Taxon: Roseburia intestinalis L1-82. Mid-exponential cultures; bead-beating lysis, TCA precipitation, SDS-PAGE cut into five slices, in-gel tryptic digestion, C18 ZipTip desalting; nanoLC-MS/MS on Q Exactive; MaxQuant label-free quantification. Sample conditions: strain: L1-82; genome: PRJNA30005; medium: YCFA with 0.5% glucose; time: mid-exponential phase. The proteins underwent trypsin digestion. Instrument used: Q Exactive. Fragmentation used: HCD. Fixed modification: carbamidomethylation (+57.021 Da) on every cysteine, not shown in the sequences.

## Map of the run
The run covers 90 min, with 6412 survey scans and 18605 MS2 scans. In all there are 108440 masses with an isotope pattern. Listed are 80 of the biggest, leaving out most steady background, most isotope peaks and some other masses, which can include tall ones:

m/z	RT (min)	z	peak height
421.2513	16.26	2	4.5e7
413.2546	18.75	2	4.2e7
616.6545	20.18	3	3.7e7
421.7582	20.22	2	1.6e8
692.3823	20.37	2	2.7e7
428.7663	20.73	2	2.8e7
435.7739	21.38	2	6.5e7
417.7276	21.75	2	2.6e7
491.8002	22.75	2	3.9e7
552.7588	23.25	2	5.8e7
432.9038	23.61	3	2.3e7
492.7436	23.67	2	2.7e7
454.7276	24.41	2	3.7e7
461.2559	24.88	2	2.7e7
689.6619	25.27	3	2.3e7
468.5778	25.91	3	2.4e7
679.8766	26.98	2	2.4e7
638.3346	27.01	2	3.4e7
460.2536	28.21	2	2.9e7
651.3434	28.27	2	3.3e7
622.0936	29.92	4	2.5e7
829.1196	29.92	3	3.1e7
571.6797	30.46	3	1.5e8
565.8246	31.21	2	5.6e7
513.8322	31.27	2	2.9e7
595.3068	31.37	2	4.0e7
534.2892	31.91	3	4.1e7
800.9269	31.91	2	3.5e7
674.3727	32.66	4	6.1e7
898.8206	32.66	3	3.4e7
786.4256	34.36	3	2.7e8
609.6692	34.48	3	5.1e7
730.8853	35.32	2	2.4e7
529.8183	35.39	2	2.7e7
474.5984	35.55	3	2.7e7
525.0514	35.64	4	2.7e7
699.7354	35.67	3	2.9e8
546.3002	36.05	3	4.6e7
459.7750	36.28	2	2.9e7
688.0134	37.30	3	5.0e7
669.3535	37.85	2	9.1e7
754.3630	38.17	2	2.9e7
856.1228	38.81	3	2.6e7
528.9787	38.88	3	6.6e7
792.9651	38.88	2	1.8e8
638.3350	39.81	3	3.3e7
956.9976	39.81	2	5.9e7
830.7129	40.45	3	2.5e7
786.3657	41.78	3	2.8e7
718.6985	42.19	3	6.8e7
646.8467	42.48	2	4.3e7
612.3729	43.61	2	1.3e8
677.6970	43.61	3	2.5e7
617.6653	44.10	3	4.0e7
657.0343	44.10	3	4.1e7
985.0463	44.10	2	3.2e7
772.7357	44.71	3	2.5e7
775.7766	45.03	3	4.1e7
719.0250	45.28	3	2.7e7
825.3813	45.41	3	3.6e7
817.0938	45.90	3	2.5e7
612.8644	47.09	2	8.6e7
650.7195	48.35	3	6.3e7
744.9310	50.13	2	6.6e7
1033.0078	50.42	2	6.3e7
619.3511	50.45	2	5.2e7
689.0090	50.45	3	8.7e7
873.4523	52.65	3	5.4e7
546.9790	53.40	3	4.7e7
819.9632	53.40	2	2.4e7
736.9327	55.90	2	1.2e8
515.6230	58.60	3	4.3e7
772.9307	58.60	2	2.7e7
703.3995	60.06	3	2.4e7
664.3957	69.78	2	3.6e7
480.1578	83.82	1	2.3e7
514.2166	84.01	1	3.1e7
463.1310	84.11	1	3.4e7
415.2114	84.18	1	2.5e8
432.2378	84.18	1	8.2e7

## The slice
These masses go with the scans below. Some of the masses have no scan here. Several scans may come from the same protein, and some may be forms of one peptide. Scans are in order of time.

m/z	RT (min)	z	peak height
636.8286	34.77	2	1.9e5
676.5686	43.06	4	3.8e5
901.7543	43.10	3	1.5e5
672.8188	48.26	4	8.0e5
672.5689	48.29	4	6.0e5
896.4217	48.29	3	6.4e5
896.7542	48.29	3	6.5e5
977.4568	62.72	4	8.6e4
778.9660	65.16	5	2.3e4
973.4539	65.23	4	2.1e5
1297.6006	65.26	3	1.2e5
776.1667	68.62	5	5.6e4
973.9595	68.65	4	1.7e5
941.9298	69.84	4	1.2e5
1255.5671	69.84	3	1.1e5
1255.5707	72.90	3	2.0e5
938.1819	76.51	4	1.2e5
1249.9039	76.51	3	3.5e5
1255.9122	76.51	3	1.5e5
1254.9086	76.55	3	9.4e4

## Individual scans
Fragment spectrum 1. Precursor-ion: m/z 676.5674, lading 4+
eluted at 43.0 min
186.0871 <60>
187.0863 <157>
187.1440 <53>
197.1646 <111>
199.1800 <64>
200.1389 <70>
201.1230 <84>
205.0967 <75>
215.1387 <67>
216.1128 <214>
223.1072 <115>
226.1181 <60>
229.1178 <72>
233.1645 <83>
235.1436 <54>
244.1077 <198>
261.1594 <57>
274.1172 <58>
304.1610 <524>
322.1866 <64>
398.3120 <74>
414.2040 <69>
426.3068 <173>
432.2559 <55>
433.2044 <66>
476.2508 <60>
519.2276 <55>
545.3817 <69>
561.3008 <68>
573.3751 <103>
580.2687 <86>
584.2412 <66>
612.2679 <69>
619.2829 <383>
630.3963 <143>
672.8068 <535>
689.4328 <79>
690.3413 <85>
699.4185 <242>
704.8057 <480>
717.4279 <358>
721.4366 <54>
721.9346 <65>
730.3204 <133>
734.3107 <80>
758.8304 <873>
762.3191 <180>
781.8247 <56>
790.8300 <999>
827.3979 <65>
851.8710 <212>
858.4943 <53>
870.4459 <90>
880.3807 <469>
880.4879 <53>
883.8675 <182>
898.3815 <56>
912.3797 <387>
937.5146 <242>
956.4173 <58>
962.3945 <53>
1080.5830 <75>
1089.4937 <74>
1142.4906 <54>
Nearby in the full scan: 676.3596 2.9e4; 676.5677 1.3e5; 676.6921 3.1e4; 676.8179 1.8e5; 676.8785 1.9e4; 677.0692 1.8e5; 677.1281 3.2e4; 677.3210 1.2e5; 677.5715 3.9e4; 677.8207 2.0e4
Peak labels:
- 790.8300: y12++
- 758.8304: y12-CH4SO++
- 672.8068: y10-CH4SO++
- 304.1610: y2
- 704.8057: y10++
- 880.3807: y14-CH4SO++
- 912.3797: y14++
- 619.2829: y4
- 717.4279: b7
- 699.4185: b7-H2O
- 937.5146: b9
- 216.1128: internal GW-CO
- 851.8710: y13-CH4SO++
- 244.1077: internal GW
- 883.8675: y13++
- 762.3191: y11++
- 426.3068: b4
- 630.3963: b6
- 730.3204: y11-CH4SO++
- 573.3751: b5
- 580.2687: y8-CH4SO++
- 233.1645: internal LF-CO
- 734.3107: y5
- 689.4328: a7
- 205.0967: internal FG
- 398.3120: a4
- 612.2679: y8++
- 545.3817: a5
- 433.2044: y3
- 186.0871: internal GQ
- 261.1594: internal LF
- 781.8247: y12-H2O++
- 519.2276: y7++
- 880.4879: b8
Rank 1: KIALFGSYGWGDGQWM(ox)RDWEER
Match probability: 0.99

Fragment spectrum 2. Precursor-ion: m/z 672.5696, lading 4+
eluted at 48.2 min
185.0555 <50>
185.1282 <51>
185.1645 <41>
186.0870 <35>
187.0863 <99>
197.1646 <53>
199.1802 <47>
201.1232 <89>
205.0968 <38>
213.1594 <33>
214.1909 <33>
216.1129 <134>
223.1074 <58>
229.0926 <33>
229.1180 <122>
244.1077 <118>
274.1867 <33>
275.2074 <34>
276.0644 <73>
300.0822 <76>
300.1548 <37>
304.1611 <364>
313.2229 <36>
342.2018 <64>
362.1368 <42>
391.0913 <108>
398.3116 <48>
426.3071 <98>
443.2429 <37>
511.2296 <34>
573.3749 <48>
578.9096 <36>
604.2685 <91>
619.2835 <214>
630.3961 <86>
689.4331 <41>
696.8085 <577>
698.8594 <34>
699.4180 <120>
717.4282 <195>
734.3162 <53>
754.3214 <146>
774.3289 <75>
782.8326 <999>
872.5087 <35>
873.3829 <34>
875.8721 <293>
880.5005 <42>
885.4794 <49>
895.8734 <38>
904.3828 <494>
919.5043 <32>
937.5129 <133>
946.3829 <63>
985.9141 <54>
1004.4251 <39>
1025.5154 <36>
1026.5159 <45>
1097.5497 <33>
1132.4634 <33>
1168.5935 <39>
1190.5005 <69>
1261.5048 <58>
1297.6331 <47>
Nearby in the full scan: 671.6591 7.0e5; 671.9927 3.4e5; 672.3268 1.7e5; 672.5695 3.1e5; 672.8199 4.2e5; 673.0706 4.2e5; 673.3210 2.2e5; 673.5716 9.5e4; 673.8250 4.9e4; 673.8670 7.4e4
Compared with scan 1, the neutral mass is about 15.99 Da lighter. Recurring here: that scan's b4, b5, b6, b7, b9, y2, y4 and y5. Shifted by that mass, divided by the ion's charge: that scan's y7++ to 511.2296, y8++ to 604.2685, y10++ to 696.8085, y11++ to 754.3214, y12++ to 782.8326.
Peak labels:
- 782.8326: y12++
- 696.8085: y10++
- 904.3828: y14++
- 304.1611: y2
- 875.8721: y13++
- 619.2835: y4
- 717.4282: b7
- 754.3214: y11++
- 216.1129: internal GW-CO
- 937.5129: b9
- 699.4180: b7-H2O
- 244.1077: internal GW
- 426.3071: b4
- 604.2685: y8++
- 630.3961: b6
- 1190.5005: y8-NH3
- 985.9141: y15++
- 734.3162: y5
- 185.1282: internal IA
- 573.3749: b5
- 398.3116: a4
- 689.4331: a7
- 1004.4251: y7-NH3
- 205.0968: internal FG
- 895.8734: y14-NH3++
- 313.2229: b3
- 186.0870: internal GQ
- 873.3829: y6-NH3
- 511.2296: y7++
- 214.1909: a2
- 919.5043: b9-H2O
Rank 1: KIALFGSYGWGDGQWMRDWEER
Match probability: 0.99

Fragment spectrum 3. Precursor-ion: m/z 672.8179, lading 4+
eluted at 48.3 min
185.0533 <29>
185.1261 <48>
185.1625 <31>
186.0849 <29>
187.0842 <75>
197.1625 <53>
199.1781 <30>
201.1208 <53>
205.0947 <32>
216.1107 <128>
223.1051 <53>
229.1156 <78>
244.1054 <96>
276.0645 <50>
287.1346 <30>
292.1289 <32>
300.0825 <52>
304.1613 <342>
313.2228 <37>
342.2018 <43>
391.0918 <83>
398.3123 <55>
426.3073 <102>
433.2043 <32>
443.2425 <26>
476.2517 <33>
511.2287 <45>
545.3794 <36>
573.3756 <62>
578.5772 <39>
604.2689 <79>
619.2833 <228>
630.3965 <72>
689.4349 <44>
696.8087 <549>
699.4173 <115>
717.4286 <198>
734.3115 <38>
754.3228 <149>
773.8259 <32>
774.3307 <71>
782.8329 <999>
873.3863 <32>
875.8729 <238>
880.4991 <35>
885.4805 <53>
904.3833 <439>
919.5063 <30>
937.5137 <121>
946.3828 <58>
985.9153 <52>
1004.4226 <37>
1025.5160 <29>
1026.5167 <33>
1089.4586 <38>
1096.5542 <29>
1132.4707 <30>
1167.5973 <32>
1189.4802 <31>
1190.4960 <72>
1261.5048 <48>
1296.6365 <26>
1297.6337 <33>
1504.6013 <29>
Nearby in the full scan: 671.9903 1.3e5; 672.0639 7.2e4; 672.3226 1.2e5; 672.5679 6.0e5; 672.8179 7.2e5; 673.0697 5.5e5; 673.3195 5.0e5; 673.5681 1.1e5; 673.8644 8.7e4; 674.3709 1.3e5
Peak labels:
- 782.8329: y12++
- 696.8087: y10++
- 904.3833: y14++
- 304.1613: y2
- 875.8729: y13++
- 619.2833: y4
- 717.4286: b7
- 754.3228: y11++
- 937.5137: b9
- 699.4173: b7-H2O
- 426.3073: b4
- 604.2689: y8++
- 1190.4960: y8-NH3
- 630.3965: b6
- 774.3307: y12-H2O++ 13C
- 573.3756: b5
- 398.3123: a4
- 985.9153: y15++
- 511.2287: y7++
- 689.4349: a7
- 734.3115: y5
- 1004.4226: y7-NH3
- 313.2228: b3
- 545.3794: a5
- 880.4991: b8
- 873.3863: y6-NH3
- 292.1289: internal FGS
- 433.2043: y3
- 773.8259: y12-H2O++
- 919.5063: b9-H2O
- 287.1346: y2-NH3
Rank 1: KIALFGSYGWGDGQWMRDWEER with an M+1 precursor
Match probability: 0.99

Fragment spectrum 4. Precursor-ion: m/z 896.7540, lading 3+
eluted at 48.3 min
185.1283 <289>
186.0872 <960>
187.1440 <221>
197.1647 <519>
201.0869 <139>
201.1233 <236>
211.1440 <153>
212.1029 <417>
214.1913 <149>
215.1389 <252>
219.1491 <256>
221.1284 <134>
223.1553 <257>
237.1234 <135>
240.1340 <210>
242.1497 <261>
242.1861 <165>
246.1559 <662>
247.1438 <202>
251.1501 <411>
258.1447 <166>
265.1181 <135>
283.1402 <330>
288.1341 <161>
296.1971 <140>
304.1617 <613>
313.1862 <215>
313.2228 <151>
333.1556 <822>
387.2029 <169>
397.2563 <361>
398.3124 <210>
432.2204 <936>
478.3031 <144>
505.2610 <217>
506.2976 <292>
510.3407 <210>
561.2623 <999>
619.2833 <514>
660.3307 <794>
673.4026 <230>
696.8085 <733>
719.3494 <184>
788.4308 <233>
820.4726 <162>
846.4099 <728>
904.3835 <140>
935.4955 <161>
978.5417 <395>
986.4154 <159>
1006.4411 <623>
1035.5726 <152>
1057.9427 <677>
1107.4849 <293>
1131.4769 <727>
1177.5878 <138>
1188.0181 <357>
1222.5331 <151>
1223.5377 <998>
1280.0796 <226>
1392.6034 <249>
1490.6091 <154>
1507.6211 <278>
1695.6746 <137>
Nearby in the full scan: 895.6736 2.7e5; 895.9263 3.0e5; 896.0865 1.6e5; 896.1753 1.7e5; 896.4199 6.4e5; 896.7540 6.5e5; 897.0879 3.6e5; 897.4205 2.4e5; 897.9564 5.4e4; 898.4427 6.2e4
Peak labels:
- 1223.5377: y20++
- 696.8085: y10++
- 1131.4769: y18++
- 1057.9427: y17++
- 304.1617: y2
- 619.2833: y4
- 1188.0181: y19++
- 1392.6034: y10
- 1280.0796: y21++
- 242.1861: b2
- 1490.6091: y11-NH3
- 313.2228: b3
- 214.1913: a2
- 296.1971: b3-NH3
- 904.3835: y14++
Rank 1: KIALFGSYGWGDGQWMRDWEER with an M+1 precursor
Match probability: 0.90

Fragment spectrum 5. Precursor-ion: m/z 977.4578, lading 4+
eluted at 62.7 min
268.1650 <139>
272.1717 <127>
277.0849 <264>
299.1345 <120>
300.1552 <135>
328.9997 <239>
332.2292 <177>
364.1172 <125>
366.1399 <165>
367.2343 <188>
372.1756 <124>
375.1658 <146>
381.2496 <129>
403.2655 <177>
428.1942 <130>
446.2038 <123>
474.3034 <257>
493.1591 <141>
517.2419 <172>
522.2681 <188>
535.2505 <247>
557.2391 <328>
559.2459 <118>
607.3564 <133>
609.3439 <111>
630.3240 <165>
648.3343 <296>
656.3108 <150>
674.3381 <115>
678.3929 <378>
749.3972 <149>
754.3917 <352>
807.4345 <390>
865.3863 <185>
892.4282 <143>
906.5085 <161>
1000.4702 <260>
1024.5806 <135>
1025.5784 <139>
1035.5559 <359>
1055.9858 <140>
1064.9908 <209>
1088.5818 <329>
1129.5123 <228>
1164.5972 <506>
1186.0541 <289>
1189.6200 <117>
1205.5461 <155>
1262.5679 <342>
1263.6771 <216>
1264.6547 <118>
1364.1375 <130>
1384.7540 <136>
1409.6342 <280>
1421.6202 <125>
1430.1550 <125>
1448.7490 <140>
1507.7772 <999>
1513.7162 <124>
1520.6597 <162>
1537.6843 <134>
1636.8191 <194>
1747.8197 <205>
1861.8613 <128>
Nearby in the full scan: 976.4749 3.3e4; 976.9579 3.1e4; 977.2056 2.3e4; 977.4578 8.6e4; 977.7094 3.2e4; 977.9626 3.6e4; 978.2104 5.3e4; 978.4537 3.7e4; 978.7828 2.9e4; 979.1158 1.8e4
Peak labels:
- 1507.7772: y14
- 1164.5972: y11
- 807.4345: y8
- 678.3929: y7
- 1035.5559: y10
- 754.3917: y14++
- 648.3343: b7
- 1186.0541: y21++
- 277.0849: internal EM(ox)
- 1000.4702: y18++
- 474.3034: y5
- 535.2505: b6
- 1129.5123: y20++
- 1064.9908: y19++
- 1636.8191: y15
- 865.3863: b9
- 332.2292: y3
- 403.2655: y4
- 517.2419: b6-H2O
- 630.3240: b7-H2O
- 906.5085: y9
- 892.4282: y16++
- 493.1591: internal ESEM(ox)
- 1055.9858: y19-H2O++
- 300.1552: internal AEV
- 1364.1375: y25++
- 428.1942: internal LGCP
- 364.1172: internal SEM(ox)
- 372.1756: internal LEE
- 446.2038: b5-H2O
- 299.1345: b4-H2O
Rank 1: AASSFALGCPAM(ox)GAEVLEESEM(ox)EPFVEEVEGFAAGKK
Match probability: 0.99

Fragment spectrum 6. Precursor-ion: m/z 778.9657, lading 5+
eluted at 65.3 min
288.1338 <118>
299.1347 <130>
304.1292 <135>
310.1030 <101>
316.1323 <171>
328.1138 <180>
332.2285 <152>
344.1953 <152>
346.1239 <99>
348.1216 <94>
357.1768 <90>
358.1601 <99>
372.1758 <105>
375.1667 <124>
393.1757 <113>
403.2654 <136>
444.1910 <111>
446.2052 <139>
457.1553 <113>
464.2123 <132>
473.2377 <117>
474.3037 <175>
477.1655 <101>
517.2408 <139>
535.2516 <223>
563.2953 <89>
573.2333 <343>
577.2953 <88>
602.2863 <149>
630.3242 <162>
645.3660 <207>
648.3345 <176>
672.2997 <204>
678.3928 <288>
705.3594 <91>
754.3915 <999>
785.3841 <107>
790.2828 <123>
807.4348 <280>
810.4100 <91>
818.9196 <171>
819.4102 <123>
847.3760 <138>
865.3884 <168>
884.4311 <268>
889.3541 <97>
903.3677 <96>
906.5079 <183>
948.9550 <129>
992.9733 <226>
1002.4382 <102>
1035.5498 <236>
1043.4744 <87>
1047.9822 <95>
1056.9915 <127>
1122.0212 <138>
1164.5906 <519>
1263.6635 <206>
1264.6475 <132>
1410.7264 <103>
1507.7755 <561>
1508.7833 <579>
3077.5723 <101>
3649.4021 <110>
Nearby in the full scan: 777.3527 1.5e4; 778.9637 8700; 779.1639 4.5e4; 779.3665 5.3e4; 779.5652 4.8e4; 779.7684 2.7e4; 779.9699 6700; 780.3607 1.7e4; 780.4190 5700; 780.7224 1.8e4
Compared with scan 5, the neutral mass is about 16.01 Da lighter. Shared peaks include that scan's y5, y7, y8, y9, y10, y11, y14 and y14++. Moved by the same mass, divided by the ion's charge: scan 5's y16++ to 884.4311, y19++ to 1056.9915.
Peak labels:
- 754.3915: y14++
- 1508.7833: y14 13C
- 1507.7755: y14
- 1164.5906: y11
- 573.2333: internal PAM(ox)GAE
- 678.3928: y7
- 807.4348: y8
- 884.4311: y16++
- 1035.5498: y10
- 535.2516: b6
- 1263.6635: y12
- 906.5079: y9
- 328.1138: internal EES-H2O
- 648.3345: b7
- 474.3037: y5
- 818.9196: y15++
- 316.1323: internal PAM(ox)
- 865.3884: b9
- 630.3242: b7-H2O
- 344.1953: internal PFV
- 332.2285: y3
- 517.2408: b6-H2O
- 446.2052: b5-H2O
- 847.3760: b9-H2O
- 403.2654: y4
- 464.2123: b5
- 299.1347: b4-H2O
- 948.9550: y17++
- 1056.9915: y19++
- 473.2377: internal EPFV
- 393.1757: internal ASSF
- 444.1910: internal PAM(ox)GA
- 372.1758: internal LEE
- 1410.7264: y13
- 477.1655: internal ESEM
- 358.1601: internal VEE
- 346.1239: internal EES
- 1047.9822: y19-H2O++
- 348.1216: internal SEM
- 810.4100: y15-NH3++
- 705.3594: b8
- 357.1768: internal GAEV
Rank 1: AASSFALGCPAM(ox)GAEVLEESEMEPFVEEVEGFAAGKK
Match probability: 0.99

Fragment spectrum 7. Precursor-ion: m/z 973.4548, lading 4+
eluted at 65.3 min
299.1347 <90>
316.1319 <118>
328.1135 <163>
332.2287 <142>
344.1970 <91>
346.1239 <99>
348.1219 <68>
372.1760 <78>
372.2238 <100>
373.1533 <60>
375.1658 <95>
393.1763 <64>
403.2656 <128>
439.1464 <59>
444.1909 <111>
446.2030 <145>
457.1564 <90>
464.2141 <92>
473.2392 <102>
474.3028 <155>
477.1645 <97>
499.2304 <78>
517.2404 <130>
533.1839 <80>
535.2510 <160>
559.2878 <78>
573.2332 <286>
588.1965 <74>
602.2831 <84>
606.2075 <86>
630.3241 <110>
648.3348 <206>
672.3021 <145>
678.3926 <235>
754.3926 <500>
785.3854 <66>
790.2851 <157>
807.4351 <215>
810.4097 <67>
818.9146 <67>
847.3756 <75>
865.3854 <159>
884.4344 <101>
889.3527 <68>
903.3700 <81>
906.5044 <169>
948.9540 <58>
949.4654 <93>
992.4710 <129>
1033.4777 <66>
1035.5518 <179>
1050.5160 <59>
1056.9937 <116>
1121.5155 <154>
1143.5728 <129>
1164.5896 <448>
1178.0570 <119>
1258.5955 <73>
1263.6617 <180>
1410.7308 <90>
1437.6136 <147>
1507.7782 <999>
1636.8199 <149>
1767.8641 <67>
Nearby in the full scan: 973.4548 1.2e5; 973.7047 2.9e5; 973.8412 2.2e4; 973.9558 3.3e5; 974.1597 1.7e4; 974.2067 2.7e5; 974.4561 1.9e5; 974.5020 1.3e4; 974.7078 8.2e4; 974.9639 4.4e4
Same neutral mass as scan 6, at another charge and at about the same time. Recurring here: scan 6's y12, y13, y14, y14++, y15++, y16++, y17++ and y19++.
Peak labels:
- 1507.7782: y14
- 754.3926: y14++
- 1164.5896: y11
- 573.2332: internal PAM(ox)GAE
- 678.3926: y7
- 807.4351: y8
- 648.3348: b7
- 1263.6617: y12
- 1035.5518: y10
- 906.5044: y9
- 328.1135: internal EES-H2O
- 535.2510: b6
- 865.3854: b9
- 474.3028: y5
- 1121.5155: y20++
- 1636.8199: y15
- 1437.6136: b15
- 446.2030: b5-H2O
- 332.2287: y3
- 517.2404: b6-H2O
- 992.4710: y18++
- 403.2656: y4
- 1178.0570: y21++
- 316.1319: internal PAM(ox)
- 1056.9937: y19++
- 444.1909: internal PAM(ox)GA
- 630.3241: b7-H2O
- 473.2392: internal EPFV
- 884.4344: y16++
- 346.1239: internal EES
- 477.1645: internal ESEM
- 464.2141: b5
- 344.1970: internal PFV
- 1410.7308: y13
- 299.1347: b4-H2O
- 602.2831: internal PFVEE
- 372.1760: internal LEE
- 847.3756: b9-H2O
- 348.1219: internal SEM
- 1767.8641: y16
- 818.9146: y15++
- 1033.4777: b11
- 393.1763: internal ASSF
- 373.1533: internal PAM(ox)G
- 948.9540: y17++
Rank 1: AASSFALGCPAM(ox)GAEVLEESEMEPFVEEVEGFAAGKK
Match probability: 0.99

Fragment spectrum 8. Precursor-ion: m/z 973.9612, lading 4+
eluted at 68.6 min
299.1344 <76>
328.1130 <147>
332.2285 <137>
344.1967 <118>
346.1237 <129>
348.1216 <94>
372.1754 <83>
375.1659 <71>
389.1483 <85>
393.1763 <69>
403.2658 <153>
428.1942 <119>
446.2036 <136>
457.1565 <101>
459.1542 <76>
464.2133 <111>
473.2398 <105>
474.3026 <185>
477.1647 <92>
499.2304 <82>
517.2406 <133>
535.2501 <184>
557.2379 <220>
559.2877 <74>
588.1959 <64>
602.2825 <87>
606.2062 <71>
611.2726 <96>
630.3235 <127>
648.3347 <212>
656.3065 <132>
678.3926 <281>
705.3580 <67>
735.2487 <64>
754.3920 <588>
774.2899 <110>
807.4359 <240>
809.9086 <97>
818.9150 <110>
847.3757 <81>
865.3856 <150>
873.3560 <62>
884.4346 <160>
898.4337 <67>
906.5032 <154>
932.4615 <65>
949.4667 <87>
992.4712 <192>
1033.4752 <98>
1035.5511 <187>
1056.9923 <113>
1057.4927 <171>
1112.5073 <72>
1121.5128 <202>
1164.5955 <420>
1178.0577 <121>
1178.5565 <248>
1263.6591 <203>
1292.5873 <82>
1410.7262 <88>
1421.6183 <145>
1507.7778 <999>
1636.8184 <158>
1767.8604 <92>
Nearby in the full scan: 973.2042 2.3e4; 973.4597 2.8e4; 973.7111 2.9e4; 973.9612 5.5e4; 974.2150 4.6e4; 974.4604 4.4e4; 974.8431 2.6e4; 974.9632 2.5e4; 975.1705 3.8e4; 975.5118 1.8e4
Peak labels:
- 1507.7778: y14
- 754.3920: y14++
- 1164.5955: y11
- 678.3926: y7
- 1178.5565: y21++ 13C
- 807.4359: y8
- 648.3347: b7
- 1263.6591: y12
- 1121.5128: y20++
- 992.4712: y18++
- 1035.5511: y10
- 474.3026: y5
- 535.2501: b6
- 1057.4927: y19++ 13C
- 884.4346: y16++
- 1636.8184: y15
- 906.5032: y9
- 403.2658: y4
- 865.3856: b9
- 328.1130: internal EES-H2O
- 332.2285: y3
- 446.2036: b5-H2O
- 517.2406: b6-H2O
- 346.1237: internal EES
- 630.3235: b7-H2O
- 1178.0577: y21++
- 428.1942: internal LGCP
- 344.1967: internal PFV
- 1056.9923: y19++
- 464.2133: b5
- 818.9150: y15++
- 473.2398: internal EPFV
- 1033.4752: b11
- 809.9086: y15-H2O++
- 348.1216: internal SEM
- 477.1647: internal ESEM
- 1767.8604: y16
- 1410.7262: y13
- 602.2825: internal PFVEE
- 372.1754: internal LEE
- 847.3757: b9-H2O
- 299.1344: b4-H2O
- 1112.5073: y20-H2O++
- 393.1763: internal ASSF
- 705.3580: b8
Rank 1: AASSFALGCPAM(ox)GAEVLEESEMEPFVEEVEGFAAGKK with an M+2 precursor
Match probability: 0.99

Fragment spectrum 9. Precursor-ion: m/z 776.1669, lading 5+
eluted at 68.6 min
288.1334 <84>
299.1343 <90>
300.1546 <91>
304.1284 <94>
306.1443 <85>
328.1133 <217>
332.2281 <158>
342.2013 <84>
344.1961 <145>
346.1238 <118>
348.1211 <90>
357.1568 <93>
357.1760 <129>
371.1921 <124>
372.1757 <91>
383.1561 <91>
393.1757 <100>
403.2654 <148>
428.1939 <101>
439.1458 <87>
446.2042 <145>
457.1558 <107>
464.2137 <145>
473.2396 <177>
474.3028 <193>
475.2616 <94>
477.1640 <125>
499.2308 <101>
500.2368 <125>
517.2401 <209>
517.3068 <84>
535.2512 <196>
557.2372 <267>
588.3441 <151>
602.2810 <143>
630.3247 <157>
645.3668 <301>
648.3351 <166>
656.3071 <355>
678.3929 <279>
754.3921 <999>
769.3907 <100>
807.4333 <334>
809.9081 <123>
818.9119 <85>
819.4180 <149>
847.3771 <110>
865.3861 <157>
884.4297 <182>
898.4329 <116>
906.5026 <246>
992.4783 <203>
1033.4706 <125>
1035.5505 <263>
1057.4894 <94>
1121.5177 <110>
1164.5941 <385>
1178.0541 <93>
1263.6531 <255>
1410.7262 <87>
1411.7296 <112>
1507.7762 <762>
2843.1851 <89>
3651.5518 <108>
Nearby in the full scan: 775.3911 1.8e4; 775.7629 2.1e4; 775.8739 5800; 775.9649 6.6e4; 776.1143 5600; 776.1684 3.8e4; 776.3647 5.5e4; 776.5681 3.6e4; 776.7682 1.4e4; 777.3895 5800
Peak labels:
- 754.3921: y14++
- 1507.7762: y14
- 1164.5941: y11
- 807.4333: y8
- 678.3929: y7
- 557.2372: internal PAMGAE
- 1035.5505: y10
- 1263.6531: y12
- 906.5026: y9
- 328.1133: internal EES-H2O
- 517.2401: b6-H2O
- 992.4783: y18++
- 535.2512: b6
- 474.3028: y5
- 884.4297: y16++
- 473.2396: internal EPFV
- 648.3351: b7
- 332.2281: y3
- 865.3861: b9
- 630.3247: b7-H2O
- 819.4180: y15++ 13C
- 403.2654: y4
- 344.1961: internal PFV
- 446.2042: b5-H2O
- 464.2137: b5
- 602.2810: internal PFVEE
- 357.1760: internal GAEV
- 1033.4706: b11
- 477.1640: internal ESEM
- 809.9081: y15-H2O++
- 346.1238: internal EES
- 1411.7296: y13 13C
- 1121.5177: y20++
- 847.3771: b9-H2O
- 428.1939: internal LGCP
- 393.1757: internal ASSF
- 1057.4894: y29+++
- 1178.0541: y21++
- 357.1568: internal PAMG
- 372.1757: internal LEE
- 300.1546: internal AEV
- 299.1343: b4-H2O
- 348.1211: internal SEM
- 1410.7262: y13
- 818.9119: y15++
- 306.1443: internal SFA
- 342.2013: internal EVL
- 288.1334: internal SFA-H2O
Rank 1: AASSFALGCPAMGAEVLEESEMEPFVEEVEGFAAGKK with an M+2 precursor
Match probability: 0.99

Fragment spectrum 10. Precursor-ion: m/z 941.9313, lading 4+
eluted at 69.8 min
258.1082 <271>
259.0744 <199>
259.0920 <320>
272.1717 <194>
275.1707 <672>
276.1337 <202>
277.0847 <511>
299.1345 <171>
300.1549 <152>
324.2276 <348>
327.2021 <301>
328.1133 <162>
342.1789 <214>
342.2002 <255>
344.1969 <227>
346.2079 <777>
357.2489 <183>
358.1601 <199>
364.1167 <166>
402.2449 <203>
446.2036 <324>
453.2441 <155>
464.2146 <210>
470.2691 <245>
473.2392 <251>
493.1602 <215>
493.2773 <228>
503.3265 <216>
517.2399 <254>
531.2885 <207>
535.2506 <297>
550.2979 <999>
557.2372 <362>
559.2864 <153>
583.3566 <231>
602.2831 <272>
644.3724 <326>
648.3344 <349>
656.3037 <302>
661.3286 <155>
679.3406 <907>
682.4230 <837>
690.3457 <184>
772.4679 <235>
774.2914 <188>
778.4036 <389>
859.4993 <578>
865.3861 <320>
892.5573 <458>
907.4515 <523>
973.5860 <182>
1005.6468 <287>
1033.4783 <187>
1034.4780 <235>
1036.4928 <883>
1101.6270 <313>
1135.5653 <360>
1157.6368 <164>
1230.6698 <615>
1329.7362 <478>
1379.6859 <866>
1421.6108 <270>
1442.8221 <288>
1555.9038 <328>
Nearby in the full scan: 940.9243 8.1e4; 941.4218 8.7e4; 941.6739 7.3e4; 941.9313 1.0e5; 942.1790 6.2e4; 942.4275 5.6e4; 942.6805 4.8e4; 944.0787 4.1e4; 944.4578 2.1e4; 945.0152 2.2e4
Peak labels:
- 550.2979: y6
- 679.3406: y7
- 1036.4928: y10
- 1379.6859: y13
- 346.2079: y4
- 275.1707: y3
- 907.4515: y9
- 277.0847: internal EM(ox)
- 778.4036: y8
- 557.2372: internal PAMGAE
- 1135.5653: y11
- 648.3344: b7
- 446.2036: b5-H2O
- 865.3861: b9
- 259.0920: internal EE
- 535.2506: b6
- 602.2831: internal PFVEE
- 258.1082: internal GAE
- 1421.6108: b15
- 342.2002: internal EVL
- 517.2399: b6-H2O
- 473.2392: internal EPFV
- 1034.4780: b11 13C
- 493.2773: y5
- 344.1969: internal PFV
- 493.1602: internal ESEM(ox)
- 464.2146: b5
- 276.1337: internal GFA
- 259.0744: internal EM(ox)-H2O
- 358.1601: internal VEE
- 1033.4783: b11
- 690.3457: y13++
- 299.1345: b4-H2O
- 364.1167: internal SEM(ox)
- 661.3286: y7-H2O
- 300.1549: internal AEV
Rank 1: AASSFALGCPAMGAEVLEESEM(ox)EPFVEEVEGFAAGK with an M+2 precursor
Match probability: 0.75
Other contenders: AASSFALGCPAM(ox)GAEVLEESEMEPFVEEVEGFAAGK with an M+2 precursor [0.10]

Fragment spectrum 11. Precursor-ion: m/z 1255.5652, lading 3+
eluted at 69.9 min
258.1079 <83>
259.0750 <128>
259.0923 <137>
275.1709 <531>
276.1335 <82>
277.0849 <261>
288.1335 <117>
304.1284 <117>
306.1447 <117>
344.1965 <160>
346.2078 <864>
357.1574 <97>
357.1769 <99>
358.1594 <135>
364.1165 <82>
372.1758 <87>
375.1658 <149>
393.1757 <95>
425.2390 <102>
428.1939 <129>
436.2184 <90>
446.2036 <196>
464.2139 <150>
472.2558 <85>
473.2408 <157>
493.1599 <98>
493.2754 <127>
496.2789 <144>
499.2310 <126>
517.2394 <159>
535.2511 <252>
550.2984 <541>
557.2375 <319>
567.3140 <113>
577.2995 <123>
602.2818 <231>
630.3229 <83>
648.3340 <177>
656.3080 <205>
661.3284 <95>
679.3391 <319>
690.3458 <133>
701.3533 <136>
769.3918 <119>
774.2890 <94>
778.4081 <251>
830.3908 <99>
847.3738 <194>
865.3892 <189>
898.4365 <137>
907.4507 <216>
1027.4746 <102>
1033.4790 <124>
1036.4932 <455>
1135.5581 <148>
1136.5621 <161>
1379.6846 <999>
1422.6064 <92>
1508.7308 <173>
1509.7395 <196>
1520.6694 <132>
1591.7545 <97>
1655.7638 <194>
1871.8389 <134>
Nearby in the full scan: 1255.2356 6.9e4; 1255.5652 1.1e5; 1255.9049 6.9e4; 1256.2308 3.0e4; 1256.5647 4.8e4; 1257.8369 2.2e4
Peak labels:
- 1379.6846: y13
- 346.2078: y4
- 550.2984: y6
- 275.1709: y3
- 1036.4932: y10
- 557.2375: internal PAMGAE
- 679.3391: y7
- 277.0849: internal EM(ox)
- 535.2511: b6
- 778.4081: y8
- 602.2818: internal PFVEE
- 907.4507: y9
- 446.2036: b5-H2O
- 1509.7395: y14 13C
- 847.3738: b9-H2O
- 1655.7638: y15
- 865.3892: b9
- 648.3340: b7
- 1508.7308: y14
- 1136.5621: y11 13C
- 344.1965: internal PFV
- 517.2394: b6-H2O
- 473.2408: internal EPFV
- 464.2139: b5
- 1135.5581: y11
- 259.0923: internal EE
- 701.3533: internal PFVEEV
- 358.1594: internal VEE
- 1871.8389: y17
- 690.3458: y13++
- 428.1939: internal LGCP
- 259.0750: internal EM(ox)-H2O
- 493.2754: y5
- 1033.4790: b11
- 288.1335: internal SFA-H2O
- 306.1447: internal SFA
- 357.1769: internal GAEV
- 493.1599: internal ESEM(ox)
- 1591.7545: y15-CH4SO
- 357.1574: internal PAMG
- 661.3284: y7-H2O
- 393.1757: internal ASSF
- 436.2184: a5
- 372.1758: internal LEE
- 258.1079: internal GAE
- 630.3229: b7-H2O
- 364.1165: internal SEM(ox)
- 276.1335: internal GFA
Rank 1: AASSFALGCPAMGAEVLEESEM(ox)EPFVEEVEGFAAGK with an M+2 precursor
Match probability: 0.98

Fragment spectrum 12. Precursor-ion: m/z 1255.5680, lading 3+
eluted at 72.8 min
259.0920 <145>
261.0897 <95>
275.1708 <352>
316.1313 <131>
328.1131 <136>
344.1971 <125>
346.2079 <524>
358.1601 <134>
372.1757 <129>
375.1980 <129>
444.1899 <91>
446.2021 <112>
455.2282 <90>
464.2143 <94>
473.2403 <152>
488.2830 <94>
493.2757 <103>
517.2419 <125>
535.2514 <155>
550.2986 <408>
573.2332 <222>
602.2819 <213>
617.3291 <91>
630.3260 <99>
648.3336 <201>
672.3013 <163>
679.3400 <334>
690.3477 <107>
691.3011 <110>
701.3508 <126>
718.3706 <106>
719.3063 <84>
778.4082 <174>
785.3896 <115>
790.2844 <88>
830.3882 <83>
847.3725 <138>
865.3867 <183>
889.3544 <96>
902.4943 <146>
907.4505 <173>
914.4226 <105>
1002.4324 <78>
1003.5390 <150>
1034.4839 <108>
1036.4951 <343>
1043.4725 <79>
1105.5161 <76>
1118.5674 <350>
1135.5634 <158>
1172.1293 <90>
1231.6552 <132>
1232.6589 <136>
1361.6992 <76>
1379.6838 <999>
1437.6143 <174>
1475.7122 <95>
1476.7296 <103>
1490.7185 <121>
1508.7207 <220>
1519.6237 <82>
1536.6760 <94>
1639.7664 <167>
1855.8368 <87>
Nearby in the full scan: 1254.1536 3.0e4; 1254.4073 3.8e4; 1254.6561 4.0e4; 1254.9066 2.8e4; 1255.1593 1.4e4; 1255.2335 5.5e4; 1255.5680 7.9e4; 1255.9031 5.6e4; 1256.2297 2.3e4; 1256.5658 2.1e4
Peak labels:
- 1379.6838: y13
- 346.2079: y4
- 550.2986: y6
- 275.1708: y3
- 1036.4951: y10
- 679.3400: y7
- 573.2332: internal PAM(ox)GAE
- 1508.7207: y14
- 602.2819: internal PFVEE
- 648.3336: b7
- 865.3867: b9
- 778.4082: y8
- 1437.6143: b15
- 907.4505: y9
- 1639.7664: y15
- 1135.5634: y11
- 535.2514: b6
- 473.2403: internal EPFV
- 259.0920: internal EE
- 847.3725: b9-H2O
- 358.1601: internal VEE
- 316.1313: internal PAM(ox)
- 372.1757: internal LEE
- 701.3508: internal PFVEEV
- 344.1971: internal PFV
- 517.2419: b6-H2O
- 1490.7185: y14-H2O
- 446.2021: b5-H2O
- 690.3477: y13++
- 493.2757: y5
- 630.3260: b7-H2O
- 261.0897: internal EM
- 1536.6760: b16
- 464.2143: b5
- 444.1899: internal PAM(ox)GA
- 1855.8368: y17
Rank 1: AASSFALGCPAM(ox)GAEVLEESEMEPFVEEVEGFAAGK with an M+2 precursor
Match probability: 0.99

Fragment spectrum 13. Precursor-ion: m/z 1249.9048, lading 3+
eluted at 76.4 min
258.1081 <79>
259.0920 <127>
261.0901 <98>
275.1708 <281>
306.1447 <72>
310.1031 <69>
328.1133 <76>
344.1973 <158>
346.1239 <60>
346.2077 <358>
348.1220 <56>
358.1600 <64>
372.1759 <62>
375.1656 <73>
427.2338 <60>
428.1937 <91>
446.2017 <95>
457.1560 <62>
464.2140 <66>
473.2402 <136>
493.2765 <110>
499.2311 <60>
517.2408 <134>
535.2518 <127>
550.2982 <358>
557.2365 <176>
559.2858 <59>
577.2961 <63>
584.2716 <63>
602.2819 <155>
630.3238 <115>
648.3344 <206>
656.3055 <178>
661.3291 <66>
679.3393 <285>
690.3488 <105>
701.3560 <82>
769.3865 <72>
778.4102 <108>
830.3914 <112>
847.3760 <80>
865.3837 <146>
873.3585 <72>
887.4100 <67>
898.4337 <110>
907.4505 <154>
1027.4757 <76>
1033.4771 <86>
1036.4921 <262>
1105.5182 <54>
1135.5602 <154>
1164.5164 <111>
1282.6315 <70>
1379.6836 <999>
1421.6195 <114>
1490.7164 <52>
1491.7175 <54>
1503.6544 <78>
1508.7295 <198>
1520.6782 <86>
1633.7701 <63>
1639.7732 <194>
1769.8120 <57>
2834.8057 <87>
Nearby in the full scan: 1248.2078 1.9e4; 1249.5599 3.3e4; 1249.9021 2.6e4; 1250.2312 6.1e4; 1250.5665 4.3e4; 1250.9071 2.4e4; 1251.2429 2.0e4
Peak labels:
- 1379.6836: y13
- 346.2077: y4
- 550.2982: y6
- 679.3393: y7
- 275.1708: y3
- 1036.4921: y10
- 648.3344: b7
- 1508.7295: y14
- 1639.7732: y15
- 557.2365: internal PAMGAE
- 344.1973: internal PFV
- 602.2819: internal PFVEE
- 907.4505: y9
- 1135.5602: y11
- 865.3837: b9
- 473.2402: internal EPFV
- 517.2408: b6-H2O
- 259.0920: internal EE
- 535.2518: b6
- 630.3238: b7-H2O
- 1421.6195: b15
- 1164.5164: b12
- 493.2765: y5
- 778.4102: y8
- 690.3488: y13++
- 261.0901: internal EM
- 446.2017: b5-H2O
- 428.1937: internal LGCP
- 1033.4771: b11
- 1520.6782: b16
- 847.3760: b9-H2O
- 258.1081: internal GAE
- 328.1133: internal EES-H2O
- 306.1447: internal SFA
- 1282.6315: y12
- 661.3291: y7-H2O
- 464.2140: b5
- 358.1600: internal VEE
- 1633.7701: b17
- 372.1759: internal LEE
- 346.1239: internal EES
- 348.1220: internal SEM
- 1491.7175: y14-H2O 13C
- 1490.7164: y14-H2O
Rank 1: AASSFALGCPAMGAEVLEESEMEPFVEEVEGFAAGK with an M+1 precursor
Match probability: 0.99

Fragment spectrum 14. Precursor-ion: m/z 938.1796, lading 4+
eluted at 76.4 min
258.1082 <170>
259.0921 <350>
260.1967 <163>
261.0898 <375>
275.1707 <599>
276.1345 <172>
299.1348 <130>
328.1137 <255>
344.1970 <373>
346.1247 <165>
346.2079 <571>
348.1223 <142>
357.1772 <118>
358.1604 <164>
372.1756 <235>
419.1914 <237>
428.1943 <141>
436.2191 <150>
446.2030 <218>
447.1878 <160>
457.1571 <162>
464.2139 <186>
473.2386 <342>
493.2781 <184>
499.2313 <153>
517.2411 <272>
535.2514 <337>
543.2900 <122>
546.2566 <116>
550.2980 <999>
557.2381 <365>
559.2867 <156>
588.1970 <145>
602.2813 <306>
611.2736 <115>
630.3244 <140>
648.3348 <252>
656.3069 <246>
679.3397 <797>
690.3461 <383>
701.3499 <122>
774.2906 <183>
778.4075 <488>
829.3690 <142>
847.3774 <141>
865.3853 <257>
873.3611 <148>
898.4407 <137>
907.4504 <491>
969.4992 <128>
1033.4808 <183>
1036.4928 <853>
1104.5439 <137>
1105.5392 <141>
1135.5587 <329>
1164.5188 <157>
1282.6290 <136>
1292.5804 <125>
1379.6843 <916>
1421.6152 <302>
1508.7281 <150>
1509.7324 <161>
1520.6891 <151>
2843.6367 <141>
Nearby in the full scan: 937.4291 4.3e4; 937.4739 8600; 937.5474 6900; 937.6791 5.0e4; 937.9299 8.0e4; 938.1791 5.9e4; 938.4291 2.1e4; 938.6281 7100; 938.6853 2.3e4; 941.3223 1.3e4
Peak labels:
- 550.2980: y6
- 1379.6843: y13
- 1036.4928: y10
- 679.3397: y7
- 275.1707: y3
- 346.2079: y4
- 907.4504: y9
- 778.4075: y8
- 690.3461: y13++
- 261.0898: internal EM
- 344.1970: internal PFV
- 557.2381: internal PAMGAE
- 259.0921: internal EE
- 473.2386: internal EPFV
- 535.2514: b6
- 1135.5587: y11
- 602.2813: internal PFVEE
- 1421.6152: b15
- 517.2411: b6-H2O
- 865.3853: b9
- 328.1137: internal EES-H2O
- 648.3348: b7
- 372.1756: internal LEE
- 446.2030: b5-H2O
- 464.2139: b5
- 493.2781: y5
- 1033.4808: b11
- 276.1345: internal GFA
- 258.1082: internal GAE
- 346.1247: internal EES
- 358.1604: internal VEE
- 1509.7324: y14 13C
- 1164.5188: b12
- 1520.6891: b16
- 1508.7281: y14
- 436.2191: a5
- 348.1223: internal SEM
- 428.1943: internal LGCP
- 847.3774: b9-H2O
- 630.3244: b7-H2O
- 1282.6290: y12
- 299.1348: b4-H2O
- 1292.5804: b14
- 701.3499: internal PFVEEV
- 357.1772: internal GAEV
Rank 1: AASSFALGCPAMGAEVLEESEMEPFVEEVEGFAAGK with an M+3 precursor
Match probability: 0.99

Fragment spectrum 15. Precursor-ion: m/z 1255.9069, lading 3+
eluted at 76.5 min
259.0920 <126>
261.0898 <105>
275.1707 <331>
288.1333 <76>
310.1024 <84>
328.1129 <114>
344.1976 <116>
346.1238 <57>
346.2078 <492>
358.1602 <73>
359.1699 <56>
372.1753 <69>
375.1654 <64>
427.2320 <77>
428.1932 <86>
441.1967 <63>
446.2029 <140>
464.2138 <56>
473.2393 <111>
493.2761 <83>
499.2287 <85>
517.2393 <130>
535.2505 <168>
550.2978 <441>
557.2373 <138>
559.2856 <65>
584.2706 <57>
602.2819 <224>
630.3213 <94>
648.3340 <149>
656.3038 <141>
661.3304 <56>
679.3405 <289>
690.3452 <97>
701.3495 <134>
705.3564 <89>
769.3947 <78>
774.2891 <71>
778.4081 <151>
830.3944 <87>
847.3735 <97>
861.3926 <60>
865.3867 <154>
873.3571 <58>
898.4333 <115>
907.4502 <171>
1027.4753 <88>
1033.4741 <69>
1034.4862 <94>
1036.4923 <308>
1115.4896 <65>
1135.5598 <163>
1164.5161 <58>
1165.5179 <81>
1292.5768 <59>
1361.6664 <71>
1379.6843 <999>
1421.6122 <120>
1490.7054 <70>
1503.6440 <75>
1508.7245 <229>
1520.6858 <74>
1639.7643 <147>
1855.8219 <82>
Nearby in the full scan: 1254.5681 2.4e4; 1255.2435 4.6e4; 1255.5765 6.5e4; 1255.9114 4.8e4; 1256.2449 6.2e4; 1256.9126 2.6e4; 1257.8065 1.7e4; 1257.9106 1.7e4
Peak labels:
- 1379.6843: y13
- 346.2078: y4
- 550.2978: y6
- 275.1707: y3
- 1036.4923: y10
- 679.3405: y7
- 1508.7245: y14
- 602.2819: internal PFVEE
- 907.4502: y9
- 535.2505: b6
- 1135.5598: y11
- 865.3867: b9
- 778.4081: y8
- 648.3340: b7
- 446.2029: b5-H2O
- 557.2373: internal PAMGAE
- 701.3495: internal PFVEEV
- 517.2393: b6-H2O
- 259.0920: internal EE
- 1421.6122: b15
- 344.1976: internal PFV
- 328.1129: internal EES-H2O
- 473.2393: internal EPFV
- 690.3452: y13++
- 847.3735: b9-H2O
- 1034.4862: b11 13C
- 630.3213: b7-H2O
- 705.3564: b8
- 428.1932: internal LGCP
- 493.2761: y5
- 1165.5179: b12 13C
- 1520.6858: b16
- 358.1602: internal VEE
- 1361.6664: y13-H2O
- 1490.7054: y14-H2O
- 372.1753: internal LEE
- 1033.4741: b11
- 1292.5768: b14
- 1164.5161: b12
- 346.1238: internal EES
- 661.3304: y7-H2O
- 464.2138: b5
Rank 1: AASSFALGCPAMGAEVLEESEM(ox)EPFVEEVEGFAAGK with an M+3 precursor
Match probability: 0.99

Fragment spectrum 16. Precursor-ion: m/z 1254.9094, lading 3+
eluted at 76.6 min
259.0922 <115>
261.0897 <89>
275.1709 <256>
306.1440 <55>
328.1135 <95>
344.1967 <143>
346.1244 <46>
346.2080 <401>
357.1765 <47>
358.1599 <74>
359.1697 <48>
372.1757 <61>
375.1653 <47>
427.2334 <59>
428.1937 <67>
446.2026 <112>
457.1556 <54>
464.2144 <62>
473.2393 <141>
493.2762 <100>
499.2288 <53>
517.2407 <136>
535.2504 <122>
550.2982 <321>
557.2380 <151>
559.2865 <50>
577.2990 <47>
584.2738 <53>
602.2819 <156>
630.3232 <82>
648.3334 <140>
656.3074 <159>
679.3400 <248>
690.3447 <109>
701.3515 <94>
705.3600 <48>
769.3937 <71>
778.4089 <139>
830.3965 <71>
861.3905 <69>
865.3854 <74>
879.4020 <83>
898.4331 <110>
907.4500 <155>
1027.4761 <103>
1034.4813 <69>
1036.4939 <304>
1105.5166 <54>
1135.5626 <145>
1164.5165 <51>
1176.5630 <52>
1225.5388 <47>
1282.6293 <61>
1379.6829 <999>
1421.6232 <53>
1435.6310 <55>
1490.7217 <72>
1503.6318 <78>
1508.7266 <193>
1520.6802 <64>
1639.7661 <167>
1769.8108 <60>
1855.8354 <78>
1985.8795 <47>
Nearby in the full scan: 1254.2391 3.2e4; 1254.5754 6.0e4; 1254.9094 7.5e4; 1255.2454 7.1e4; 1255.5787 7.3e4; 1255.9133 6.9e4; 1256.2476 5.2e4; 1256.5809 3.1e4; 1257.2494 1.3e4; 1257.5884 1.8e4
Against scan 7, the neutral mass is about 128.08 Da lighter. Shared peaks include that scan's b5, b6, b7 and b9. Shifted by that mass: that scan's y7 to 550.2982 (y6 here), y8 to 679.3400 (y7 here), y9 to 778.4089 (y8 here), y10 to 907.4500 (y9 here), y11 to 1036.4939 (y10 here).
Peak labels:
- 1379.6829: y13
- 346.2080: y4
- 550.2982: y6
- 1036.4939: y10
- 275.1709: y3
- 679.3400: y7
- 1508.7266: y14
- 602.2819: internal PFVEE
- 907.4500: y9
- 557.2380: internal PAMGAE
- 1135.5626: y11
- 344.1967: internal PFV
- 473.2393: internal EPFV
- 648.3334: b7
- 778.4089: y8
- 517.2407: b6-H2O
- 535.2504: b6
- 259.0922: internal EE
- 446.2026: b5-H2O
- 690.3447: y13++
- 493.2762: y5
- 328.1135: internal EES-H2O
- 701.3515: internal PFVEEV
- 630.3232: b7-H2O
- 358.1599: internal VEE
- 865.3854: b9
- 1490.7217: y14-H2O
- 428.1937: internal LGCP
- 1520.6802: b16
- 464.2144: b5
- 1282.6293: y12
- 372.1757: internal LEE
- 306.1440: internal SFA
- 1421.6232: b15
- 1164.5165: b12
- 705.3600: b8
- 357.1765: internal GAEV
- 346.1244: internal EES
Rank 1: AASSFALGCPAMGAEVLEESEM(ox)EPFVEEVEGFAAGK
Match probability: 0.85
Other contenders: AASSFALGCPAM(ox)GAEVLEESEMEPFVEEVEGFAAGK [0.15]

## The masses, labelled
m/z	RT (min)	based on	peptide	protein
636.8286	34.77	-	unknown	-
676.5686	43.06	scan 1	KIALFGSYGWGDGQWM(ox)RDWEER	Flavodoxin (C7GFB2)
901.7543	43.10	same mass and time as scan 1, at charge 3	KIALFGSYGWGDGQWM(ox)RDWEER	Flavodoxin (C7GFB2)
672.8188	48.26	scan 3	KIALFGSYGWGDGQWMRDWEER with an M+1 precursor	Flavodoxin (C7GFB2)
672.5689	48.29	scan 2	KIALFGSYGWGDGQWMRDWEER	Flavodoxin (C7GFB2)
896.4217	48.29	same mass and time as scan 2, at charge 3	KIALFGSYGWGDGQWMRDWEER	Flavodoxin (C7GFB2)
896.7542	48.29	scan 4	KIALFGSYGWGDGQWMRDWEER with an M+1 precursor	Flavodoxin (C7GFB2)
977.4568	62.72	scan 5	AASSFALGCPAM(ox)GAEVLEESEM(ox)EPFVEEVEGFAAGKK	Flavodoxin (C7GFB2)
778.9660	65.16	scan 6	AASSFALGCPAM(ox)GAEVLEESEMEPFVEEVEGFAAGKK	Flavodoxin (C7GFB2)
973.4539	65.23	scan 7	AASSFALGCPAM(ox)GAEVLEESEMEPFVEEVEGFAAGKK	Flavodoxin (C7GFB2)
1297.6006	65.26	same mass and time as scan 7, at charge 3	AASSFALGCPAM(ox)GAEVLEESEMEPFVEEVEGFAAGKK	Flavodoxin (C7GFB2)
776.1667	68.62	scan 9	AASSFALGCPAMGAEVLEESEMEPFVEEVEGFAAGKK with an M+2 precursor	Flavodoxin (C7GFB2)
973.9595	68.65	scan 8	AASSFALGCPAM(ox)GAEVLEESEMEPFVEEVEGFAAGKK with an M+2 precursor	Flavodoxin (C7GFB2)
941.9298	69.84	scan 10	AASSFALGCPAMGAEVLEESEM(ox)EPFVEEVEGFAAGK with an M+2 precursor (site uncertain)	Flavodoxin (C7GFB2)
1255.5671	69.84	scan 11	AASSFALGCPAMGAEVLEESEM(ox)EPFVEEVEGFAAGK with an M+2 precursor	Flavodoxin (C7GFB2)
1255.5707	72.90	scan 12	AASSFALGCPAM(ox)GAEVLEESEMEPFVEEVEGFAAGK with an M+2 precursor	Flavodoxin (C7GFB2)
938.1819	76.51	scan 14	AASSFALGCPAMGAEVLEESEMEPFVEEVEGFAAGK with an M+3 precursor	Flavodoxin (C7GFB2)
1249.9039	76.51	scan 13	AASSFALGCPAMGAEVLEESEMEPFVEEVEGFAAGK with an M+1 precursor	Flavodoxin (C7GFB2)
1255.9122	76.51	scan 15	AASSFALGCPAMGAEVLEESEM(ox)EPFVEEVEGFAAGK with an M+3 precursor	Flavodoxin (C7GFB2)
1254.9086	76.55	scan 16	AASSFALGCPAMGAEVLEESEM(ox)EPFVEEVEGFAAGK (site uncertain)	Flavodoxin (C7GFB2)

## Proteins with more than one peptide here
- Scans 1, 2, 3, 4, 5, 6, 7, 8, 9, 10, 11, 12, 13, 14, 15 and 16: 3 peptides of Flavodoxin (ROSINTL182_08617, C7GFB2). These scans cover residues 59-116 of its 152 residues.